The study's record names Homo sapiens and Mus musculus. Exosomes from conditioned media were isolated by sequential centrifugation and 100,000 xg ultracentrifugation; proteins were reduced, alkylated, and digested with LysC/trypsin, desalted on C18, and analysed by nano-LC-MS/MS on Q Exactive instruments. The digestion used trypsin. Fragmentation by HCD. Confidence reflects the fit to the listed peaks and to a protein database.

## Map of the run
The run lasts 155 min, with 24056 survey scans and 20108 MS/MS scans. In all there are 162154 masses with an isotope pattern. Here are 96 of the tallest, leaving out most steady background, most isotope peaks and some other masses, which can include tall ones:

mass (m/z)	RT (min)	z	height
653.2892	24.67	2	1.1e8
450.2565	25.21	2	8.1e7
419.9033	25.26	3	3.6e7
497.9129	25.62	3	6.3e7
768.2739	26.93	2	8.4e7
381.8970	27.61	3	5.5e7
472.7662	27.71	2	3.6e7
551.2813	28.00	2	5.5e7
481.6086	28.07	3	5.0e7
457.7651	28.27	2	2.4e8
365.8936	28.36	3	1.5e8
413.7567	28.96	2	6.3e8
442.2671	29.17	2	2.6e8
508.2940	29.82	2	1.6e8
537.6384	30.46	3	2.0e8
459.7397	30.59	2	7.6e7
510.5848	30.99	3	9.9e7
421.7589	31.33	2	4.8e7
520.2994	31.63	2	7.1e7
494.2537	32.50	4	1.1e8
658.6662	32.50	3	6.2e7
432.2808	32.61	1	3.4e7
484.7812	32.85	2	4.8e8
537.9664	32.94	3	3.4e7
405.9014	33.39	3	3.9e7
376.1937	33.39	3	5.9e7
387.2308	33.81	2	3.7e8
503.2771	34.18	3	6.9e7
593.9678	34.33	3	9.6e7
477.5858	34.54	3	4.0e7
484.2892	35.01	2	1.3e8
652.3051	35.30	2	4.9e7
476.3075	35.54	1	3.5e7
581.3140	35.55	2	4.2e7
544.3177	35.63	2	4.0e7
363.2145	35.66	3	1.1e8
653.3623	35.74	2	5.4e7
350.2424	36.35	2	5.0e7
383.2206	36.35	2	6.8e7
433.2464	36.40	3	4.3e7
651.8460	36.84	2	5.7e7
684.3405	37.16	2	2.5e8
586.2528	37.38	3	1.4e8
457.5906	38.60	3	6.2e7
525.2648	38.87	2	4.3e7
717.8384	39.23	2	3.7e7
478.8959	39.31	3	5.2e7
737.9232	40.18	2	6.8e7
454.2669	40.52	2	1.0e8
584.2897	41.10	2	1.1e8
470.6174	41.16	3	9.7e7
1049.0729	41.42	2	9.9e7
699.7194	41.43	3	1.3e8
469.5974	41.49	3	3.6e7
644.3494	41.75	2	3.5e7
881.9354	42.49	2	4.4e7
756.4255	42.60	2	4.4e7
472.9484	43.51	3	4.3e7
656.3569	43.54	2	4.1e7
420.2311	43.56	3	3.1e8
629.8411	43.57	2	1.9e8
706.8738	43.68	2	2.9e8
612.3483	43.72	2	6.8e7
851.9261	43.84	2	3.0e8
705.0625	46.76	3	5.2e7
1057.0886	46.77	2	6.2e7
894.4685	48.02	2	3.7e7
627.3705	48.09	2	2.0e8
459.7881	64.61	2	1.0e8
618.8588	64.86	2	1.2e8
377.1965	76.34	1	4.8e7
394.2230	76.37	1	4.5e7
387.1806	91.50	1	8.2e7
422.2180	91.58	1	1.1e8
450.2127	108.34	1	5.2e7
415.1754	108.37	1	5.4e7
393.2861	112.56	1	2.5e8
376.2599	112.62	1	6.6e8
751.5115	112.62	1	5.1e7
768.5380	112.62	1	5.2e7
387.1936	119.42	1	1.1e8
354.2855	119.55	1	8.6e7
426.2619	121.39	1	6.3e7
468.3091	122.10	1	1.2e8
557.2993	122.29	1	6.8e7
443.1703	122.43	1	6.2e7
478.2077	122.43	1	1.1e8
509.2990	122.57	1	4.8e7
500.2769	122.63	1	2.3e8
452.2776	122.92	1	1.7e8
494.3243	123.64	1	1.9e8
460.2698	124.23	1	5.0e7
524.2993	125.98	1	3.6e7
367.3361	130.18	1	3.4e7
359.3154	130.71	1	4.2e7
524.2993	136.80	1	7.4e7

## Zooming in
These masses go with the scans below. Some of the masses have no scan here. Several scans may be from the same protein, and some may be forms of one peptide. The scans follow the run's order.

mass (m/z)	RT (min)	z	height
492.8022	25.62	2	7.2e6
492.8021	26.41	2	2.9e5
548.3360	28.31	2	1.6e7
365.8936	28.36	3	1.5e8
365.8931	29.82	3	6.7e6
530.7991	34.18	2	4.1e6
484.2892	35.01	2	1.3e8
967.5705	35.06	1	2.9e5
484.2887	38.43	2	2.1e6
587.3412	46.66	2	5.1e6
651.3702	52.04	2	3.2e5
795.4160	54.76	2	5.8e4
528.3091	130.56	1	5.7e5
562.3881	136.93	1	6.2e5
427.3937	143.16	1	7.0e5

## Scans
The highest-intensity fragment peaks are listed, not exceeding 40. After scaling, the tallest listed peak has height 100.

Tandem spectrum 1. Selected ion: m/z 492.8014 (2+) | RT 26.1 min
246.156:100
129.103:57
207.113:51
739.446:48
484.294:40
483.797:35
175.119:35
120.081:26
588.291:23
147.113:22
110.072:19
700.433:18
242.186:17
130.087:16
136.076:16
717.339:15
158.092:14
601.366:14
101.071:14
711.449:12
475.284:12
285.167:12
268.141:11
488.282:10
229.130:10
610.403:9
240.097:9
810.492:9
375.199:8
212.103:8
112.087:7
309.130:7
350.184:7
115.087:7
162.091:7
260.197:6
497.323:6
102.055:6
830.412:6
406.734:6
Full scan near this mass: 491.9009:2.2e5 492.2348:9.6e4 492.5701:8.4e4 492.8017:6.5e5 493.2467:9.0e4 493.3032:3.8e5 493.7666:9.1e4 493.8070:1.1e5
Peak assignments: 175.119 y1, 246.156 y2, 375.199 y3, 488.282 y4, 601.366 y5, 700.433 y6, 285.167 b2, 497.323 b4, 610.403 b5, 739.446 b6, 158.092 y1-NH3, 229.130 y2-NH3, 268.141 b2-NH3, 101.071 a1, 711.449 a6, 483.797 prec-H2O^2+, 102.055 imm(E), 112.087 imm(R-NH3), 484.294 prec-H2O^2+ iso1
Peptide call: QRVLLEAR [99%]
Source protein: Gag-Pol polyprotein (Q1KYL9, Mus musculus)

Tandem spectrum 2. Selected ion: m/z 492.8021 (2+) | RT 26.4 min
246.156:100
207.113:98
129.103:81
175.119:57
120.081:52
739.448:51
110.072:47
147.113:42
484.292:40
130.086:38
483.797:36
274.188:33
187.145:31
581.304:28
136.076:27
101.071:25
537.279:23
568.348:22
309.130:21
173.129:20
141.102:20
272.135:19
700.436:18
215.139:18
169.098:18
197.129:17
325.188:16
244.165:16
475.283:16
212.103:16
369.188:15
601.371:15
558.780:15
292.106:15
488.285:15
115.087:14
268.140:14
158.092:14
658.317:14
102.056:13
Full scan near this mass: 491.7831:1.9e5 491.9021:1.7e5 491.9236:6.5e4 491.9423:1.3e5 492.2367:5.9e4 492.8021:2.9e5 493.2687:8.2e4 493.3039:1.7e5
The same precursor as scan 1 and at about the same time. Shared peaks include that scan's b6, y1, y2, y4, y5 and y6.
Peak assignments: 175.119 y1, 246.156 y2, 488.285 y4, 601.371 y5, 700.436 y6, 739.448 b6, 158.092 y1-NH3, 268.140 b2-NH3, 101.071 a1, 483.797 prec-H2O^2+, 484.292 prec-NH3^2+, 102.056 imm(E)
Peptide call: QRVLLEAR [99%]
Source protein: Gag-Pol polyprotein (Q1KYL9, Mus musculus)

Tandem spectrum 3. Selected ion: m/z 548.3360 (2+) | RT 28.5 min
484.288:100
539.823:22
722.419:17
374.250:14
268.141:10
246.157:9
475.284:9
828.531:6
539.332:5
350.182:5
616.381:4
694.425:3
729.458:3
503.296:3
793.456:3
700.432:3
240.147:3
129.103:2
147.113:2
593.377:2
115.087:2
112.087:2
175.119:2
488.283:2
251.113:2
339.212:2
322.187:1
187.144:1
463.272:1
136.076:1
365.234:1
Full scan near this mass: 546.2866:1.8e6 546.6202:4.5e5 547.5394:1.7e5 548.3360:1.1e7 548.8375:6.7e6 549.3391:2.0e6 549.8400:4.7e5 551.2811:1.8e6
Peak assignments: 147.113 y1, 374.250 y3, 503.296 y4, 616.381 y5, 729.458 y6, 365.234 y6^2+, 828.531 y7, 268.141 b2, 593.377 b5, 722.419 b6, 793.456 b7, 475.284 b8^2+, 129.103 y1-H2O, 251.113 b2-NH3, 350.182 b3-NH3, 240.147 a2, 339.212 a3, 694.425 a6, 539.332 prec-H2O^2+, 539.823 prec-NH3^2+, 112.087 imm(R-NH3)
Peptide call: (-17.03)-QRVLLEARK [99%]
Source protein: Gag-Pol polyprotein (Q1KYL9, Mus musculus)

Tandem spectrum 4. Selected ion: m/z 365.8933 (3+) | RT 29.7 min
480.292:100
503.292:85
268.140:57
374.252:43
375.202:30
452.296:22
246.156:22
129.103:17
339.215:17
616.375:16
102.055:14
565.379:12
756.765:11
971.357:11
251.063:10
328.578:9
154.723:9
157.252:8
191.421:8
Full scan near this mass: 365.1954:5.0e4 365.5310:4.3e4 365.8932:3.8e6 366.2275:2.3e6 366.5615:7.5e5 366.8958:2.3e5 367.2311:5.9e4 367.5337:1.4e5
The same neutral mass as scan 3, at another charge. The peaks in common include scan 3's b2, y3, y4 and y5.
Peak assignments: 374.252 y3, 503.292 y4, 616.375 y5, 268.140 b2, 480.292 b4, 129.103 y1-H2O, 339.215 a3, 452.296 a4, 102.055 imm(E)
Peptide call: (-17.03)-QRVLLEARK [99%]
Source protein: Gag-Pol polyprotein (Q1KYL9, Mus musculus)

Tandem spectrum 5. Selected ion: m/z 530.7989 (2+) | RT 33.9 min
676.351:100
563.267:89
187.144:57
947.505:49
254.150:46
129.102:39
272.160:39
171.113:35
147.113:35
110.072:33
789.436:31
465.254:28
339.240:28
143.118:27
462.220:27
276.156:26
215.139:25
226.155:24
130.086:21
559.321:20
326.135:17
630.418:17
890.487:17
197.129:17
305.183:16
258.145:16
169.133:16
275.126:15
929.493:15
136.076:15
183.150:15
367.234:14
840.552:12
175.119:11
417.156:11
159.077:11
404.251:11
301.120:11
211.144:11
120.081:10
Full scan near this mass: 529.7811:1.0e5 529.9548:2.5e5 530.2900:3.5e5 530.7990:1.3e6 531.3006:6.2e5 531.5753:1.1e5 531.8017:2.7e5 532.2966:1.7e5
Peak assignments: 147.113 y1, 276.156 y2, 462.220 y4, 563.267 y5, 676.351 y6, 789.436 y7, 890.487 y8, 947.505 y9, 171.113 b2, 272.160 b3, 129.102 y1-H2O, 130.086 y1-NH3, 258.145 y2-H2O, 929.493 y9-H2O, 465.254 y9-H2O^2+, 254.150 b3-H2O, 367.234 b4-H2O, 143.118 a2, 159.077 GT internal, 187.144 TL-CO internal, 197.129 TL-H2O internal, 215.139 TL internal
Peptide call: LGTLLTGEEK [99%]
Source protein: Gag-Pol polyprotein (Q1KYL9, Mus musculus)

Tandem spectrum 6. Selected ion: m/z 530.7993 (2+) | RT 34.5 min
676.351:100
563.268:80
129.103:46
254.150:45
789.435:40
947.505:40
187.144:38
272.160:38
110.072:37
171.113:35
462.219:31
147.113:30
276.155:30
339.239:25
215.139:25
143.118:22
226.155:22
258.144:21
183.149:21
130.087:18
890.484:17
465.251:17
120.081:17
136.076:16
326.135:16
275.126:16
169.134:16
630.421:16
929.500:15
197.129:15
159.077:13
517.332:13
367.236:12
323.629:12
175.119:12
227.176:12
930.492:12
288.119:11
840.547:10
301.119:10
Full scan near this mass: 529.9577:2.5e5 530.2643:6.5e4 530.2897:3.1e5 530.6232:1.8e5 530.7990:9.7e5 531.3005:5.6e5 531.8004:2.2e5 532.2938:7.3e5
The same precursor as scan 5. The peaks in common include that scan's y1, y2, y4, y5, y6, y7, y8 and y9.
Peak assignments: 147.113 y1, 276.155 y2, 462.219 y4, 563.268 y5, 676.351 y6, 789.435 y7, 890.484 y8, 947.505 y9, 171.113 b2, 272.160 b3, 129.103 y1-H2O, 130.087 y1-NH3, 258.144 y2-H2O, 929.500 y9-H2O, 465.251 y9-H2O^2+, 254.150 b3-H2O, 367.236 b4-H2O, 143.118 a2, 159.077 GT internal, 187.144 TL-CO internal, 197.129 TL-H2O internal, 215.139 TL internal, 227.176 LL internal, 288.119 TGE internal
Peptide call: LGTLLTGEEK [99%]
Source protein: Gag-Pol polyprotein (Q1KYL9, Mus musculus)

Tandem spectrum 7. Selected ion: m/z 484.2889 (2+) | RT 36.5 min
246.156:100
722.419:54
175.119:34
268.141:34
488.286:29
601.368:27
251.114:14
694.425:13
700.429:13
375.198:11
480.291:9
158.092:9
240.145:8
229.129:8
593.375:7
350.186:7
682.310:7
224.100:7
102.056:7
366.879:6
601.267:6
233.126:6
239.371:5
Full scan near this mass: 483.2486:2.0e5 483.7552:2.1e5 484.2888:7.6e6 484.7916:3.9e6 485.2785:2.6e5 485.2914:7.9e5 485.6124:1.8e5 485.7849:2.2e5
Compared with scan 1, this peptide measures about 17.02 Da lighter. Recurring here: that scan's y1, y2, y3, y4, y5 and y6. Moved by the same mass: that scan's b2 to 268.141, b4 to 480.291, b5 to 593.375, b6 to 722.419.
Peak assignments: 175.119 y1, 246.156 y2, 375.198 y3, 488.286 y4, 601.368 y5, 700.429 y6, 268.141 b2, 480.291 b4, 593.375 b5, 722.419 b6, 158.092 y1-NH3, 229.129 y2-NH3, 251.114 b2-NH3, 350.186 b3-NH3, 240.145 a2, 694.425 a6, 102.056 imm(E)
Peptide call: (-17.03)-QRVLLEAR [99%]
Source protein: Gag-Pol polyprotein (Q1KYL9, Mus musculus)

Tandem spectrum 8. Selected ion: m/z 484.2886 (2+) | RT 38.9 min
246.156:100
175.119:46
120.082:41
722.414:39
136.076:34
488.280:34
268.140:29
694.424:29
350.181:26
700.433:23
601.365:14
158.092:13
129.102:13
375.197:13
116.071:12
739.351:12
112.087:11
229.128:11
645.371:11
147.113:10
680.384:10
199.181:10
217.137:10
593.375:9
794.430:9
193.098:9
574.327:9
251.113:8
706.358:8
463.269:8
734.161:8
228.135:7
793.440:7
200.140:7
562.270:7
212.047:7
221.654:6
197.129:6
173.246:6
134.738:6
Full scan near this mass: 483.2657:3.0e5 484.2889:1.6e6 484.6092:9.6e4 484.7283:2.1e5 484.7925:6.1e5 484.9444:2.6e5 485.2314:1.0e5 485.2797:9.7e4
Same precursor as scan 7, but 2 min later. Recurring here: scan 7's b5, b6, y1, y2, y3, y4, y5 and y6.
Peak assignments: 175.119 y1, 246.156 y2, 375.197 y3, 488.280 y4, 601.365 y5, 700.433 y6, 268.140 b2, 593.375 b5, 722.414 b6, 158.092 y1-NH3, 229.128 y2-NH3, 251.113 b2-NH3, 350.181 b3-NH3, 463.269 b4-NH3, 694.424 a6, 112.087 imm(R-NH3)
Peptide call: (-17.03)-QRVLLEAR [99%]
Source protein: Gag-Pol polyprotein (Q1KYL9, Mus musculus)

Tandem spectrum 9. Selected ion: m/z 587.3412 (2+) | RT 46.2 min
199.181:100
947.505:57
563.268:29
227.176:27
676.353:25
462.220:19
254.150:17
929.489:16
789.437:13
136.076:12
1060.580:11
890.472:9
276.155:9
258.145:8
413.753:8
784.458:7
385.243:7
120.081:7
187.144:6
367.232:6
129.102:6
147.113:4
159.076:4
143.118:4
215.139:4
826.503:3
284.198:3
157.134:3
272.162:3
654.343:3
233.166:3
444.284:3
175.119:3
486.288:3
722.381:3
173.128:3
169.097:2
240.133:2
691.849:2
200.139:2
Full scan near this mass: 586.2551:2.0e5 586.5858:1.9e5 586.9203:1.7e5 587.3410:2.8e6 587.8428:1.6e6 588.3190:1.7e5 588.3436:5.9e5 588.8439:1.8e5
Relative to scan 6, the neutral mass is about 113.08 Da heavier. Recurring here: that scan's y1, y2, y4, y5, y6, y7 and y9. Shifted by that mass: scan 6's b2 to 284.198 (b3 here), b3 to 385.243 (b4 here).
Peak assignments: 147.113 y1, 276.155 y2, 462.220 y4, 563.268 y5, 676.353 y6, 789.437 y7, 947.505 y9, 1060.580 y10, 227.176 b2, 284.198 b3, 385.243 b4, 129.102 y1-H2O, 258.145 y2-H2O, 929.489 y9-H2O, 367.232 b4-H2O, 199.181 a2, 159.076 GT internal, 187.144 TL-CO internal, 215.139 TL internal, 254.150 LGT-H2O internal, 272.162 LGT internal
Peptide call: LLGTLLTGEEK [99%]
Source protein: Gag-Pol polyprotein (Q1KYL9, Mus musculus)

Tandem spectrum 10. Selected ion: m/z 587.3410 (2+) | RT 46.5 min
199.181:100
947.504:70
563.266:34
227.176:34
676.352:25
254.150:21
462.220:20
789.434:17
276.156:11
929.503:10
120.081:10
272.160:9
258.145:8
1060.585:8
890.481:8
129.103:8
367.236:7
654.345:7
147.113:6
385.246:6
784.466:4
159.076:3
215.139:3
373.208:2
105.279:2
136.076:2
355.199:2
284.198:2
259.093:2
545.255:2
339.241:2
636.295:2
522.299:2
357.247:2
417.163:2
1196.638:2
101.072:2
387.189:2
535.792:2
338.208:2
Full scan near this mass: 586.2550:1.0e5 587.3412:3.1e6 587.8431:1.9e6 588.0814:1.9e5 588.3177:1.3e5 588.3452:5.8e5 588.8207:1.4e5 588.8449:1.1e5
The same precursor as scan 9 and at about the same time. Shared peaks include that scan's y1, y2, y4, y5, y6, y7, y9 and y10.
Peak assignments: 147.113 y1, 276.156 y2, 462.220 y4, 563.266 y5, 676.352 y6, 789.434 y7, 890.481 y8, 947.504 y9, 1060.585 y10, 227.176 b2, 284.198 b3, 385.246 b4, 129.103 y1-H2O, 258.145 y2-H2O, 387.189 y3-H2O, 545.255 y5-H2O, 929.503 y9-H2O, 367.236 b4-H2O, 199.181 a2, 357.247 a4, 159.076 GT internal, 215.139 TL internal, 254.150 LGT-H2O internal, 259.093 EE internal, 272.160 LGT internal, 417.163 TGEE internal
Peptide call: LLGTLLTGEEK [99%]
Source protein: Gag-Pol polyprotein (Q1KYL9, Mus musculus)

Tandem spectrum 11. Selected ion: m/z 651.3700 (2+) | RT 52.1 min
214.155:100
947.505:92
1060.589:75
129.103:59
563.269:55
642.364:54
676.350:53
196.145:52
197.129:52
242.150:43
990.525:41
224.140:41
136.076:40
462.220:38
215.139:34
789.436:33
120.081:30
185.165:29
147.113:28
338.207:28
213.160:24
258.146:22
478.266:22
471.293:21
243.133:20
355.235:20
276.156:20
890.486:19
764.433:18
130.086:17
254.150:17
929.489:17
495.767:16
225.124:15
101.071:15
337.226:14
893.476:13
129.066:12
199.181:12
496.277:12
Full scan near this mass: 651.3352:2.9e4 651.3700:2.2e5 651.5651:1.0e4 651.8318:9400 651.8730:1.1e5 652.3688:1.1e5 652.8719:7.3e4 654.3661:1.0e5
Compared with scan 9, the neutral mass is about 128.06 Da heavier. Recurring here: that scan's y1, y2, y4, y5, y6, y7, y9 and y10. Shifted by that mass: that scan's b2 to 355.235 (b3 here).
Peak assignments: 147.113 y1, 276.156 y2, 462.220 y4, 563.269 y5, 676.350 y6, 789.436 y7, 890.486 y8, 947.505 y9, 1060.589 y10, 242.150 b2, 355.235 b3, 129.103 y1-H2O, 130.086 y1-NH3, 258.146 y2-H2O, 929.489 y9-H2O, 224.140 b2-H2O, 225.124 b2-NH3, 337.226 b3-H2O, 338.207 b3-NH3, 496.277 b5-NH3, 101.071 a1, 214.155 a2, 642.364 prec-H2O^2+, 197.129 TL-H2O internal, 215.139 TL internal
Peptide call: QLLGTLLTGEEK [99%]
Source protein: Gag-Pol polyprotein (Q1KYL9, Mus musculus)

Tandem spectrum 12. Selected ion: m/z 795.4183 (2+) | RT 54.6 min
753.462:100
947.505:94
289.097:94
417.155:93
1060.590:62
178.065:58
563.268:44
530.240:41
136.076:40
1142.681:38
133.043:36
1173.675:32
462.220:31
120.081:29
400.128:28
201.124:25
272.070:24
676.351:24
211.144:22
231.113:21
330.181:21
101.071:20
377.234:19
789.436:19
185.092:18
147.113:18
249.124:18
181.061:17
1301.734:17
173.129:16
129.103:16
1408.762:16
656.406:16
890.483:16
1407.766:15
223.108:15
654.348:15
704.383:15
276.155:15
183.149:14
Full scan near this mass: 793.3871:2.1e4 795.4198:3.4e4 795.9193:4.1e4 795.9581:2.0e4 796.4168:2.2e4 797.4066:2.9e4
Against scan 11, this peptide measures about 288.10 Da heavier. Shared peaks include scan 11's y2, y4, y5, y6, y7, y8, y9 and y10. Moved by the same mass: that scan's b2 to 530.240 (b4 here).
Peak assignments: 147.113 y1, 276.155 y2, 462.220 y4, 563.268 y5, 676.351 y6, 789.436 y7, 890.483 y8, 947.505 y9, 1060.590 y10, 1173.675 y11, 1301.734 y12, 289.097 b2, 417.155 b3, 530.240 b4, 129.103 y1-H2O, 272.070 b2-NH3, 400.128 b3-NH3, 133.043 a1, 101.071 imm(Q)
Peptide call: C(+57.02)QQLLGTLLTGEEK [99%]
Source protein: Gag-Pol polyprotein (Q1KYL9, Mus musculus)

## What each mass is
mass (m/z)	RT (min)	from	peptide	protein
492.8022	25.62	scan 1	QRVLLEAR	Gag-Pol polyprotein (Q1KYL9)
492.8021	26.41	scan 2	QRVLLEAR	Gag-Pol polyprotein (Q1KYL9)
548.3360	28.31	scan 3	(-17.03)-QRVLLEARK	Gag-Pol polyprotein (Q1KYL9)
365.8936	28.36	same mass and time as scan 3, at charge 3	(-17.03)-QRVLLEARK	Gag-Pol polyprotein (Q1KYL9)
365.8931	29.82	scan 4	(-17.03)-QRVLLEARK	Gag-Pol polyprotein (Q1KYL9)
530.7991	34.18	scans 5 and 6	LGTLLTGEEK	Gag-Pol polyprotein (Q1KYL9)
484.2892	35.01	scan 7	(-17.03)-QRVLLEAR	Gag-Pol polyprotein (Q1KYL9)
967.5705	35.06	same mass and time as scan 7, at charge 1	(-17.03)-QRVLLEAR	Gag-Pol polyprotein (Q1KYL9)
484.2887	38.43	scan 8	(-17.03)-QRVLLEAR	Gag-Pol polyprotein (Q1KYL9)
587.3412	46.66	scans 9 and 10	LLGTLLTGEEK	Gag-Pol polyprotein (Q1KYL9)
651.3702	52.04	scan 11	QLLGTLLTGEEK	Gag-Pol polyprotein (Q1KYL9)
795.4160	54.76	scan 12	C(+57.02)QQLLGTLLTGEEK	Gag-Pol polyprotein (Q1KYL9)
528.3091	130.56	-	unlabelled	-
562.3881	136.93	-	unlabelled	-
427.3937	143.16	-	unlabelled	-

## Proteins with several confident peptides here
- Scans 1, 2, 3, 4, 5, 6, 7, 8, 9, 10, 11 and 12: 6 peptides of Gag-Pol polyprotein (Q1KYL9, Mus musculus). These scans cover residues 269-291 of its 1734 residues.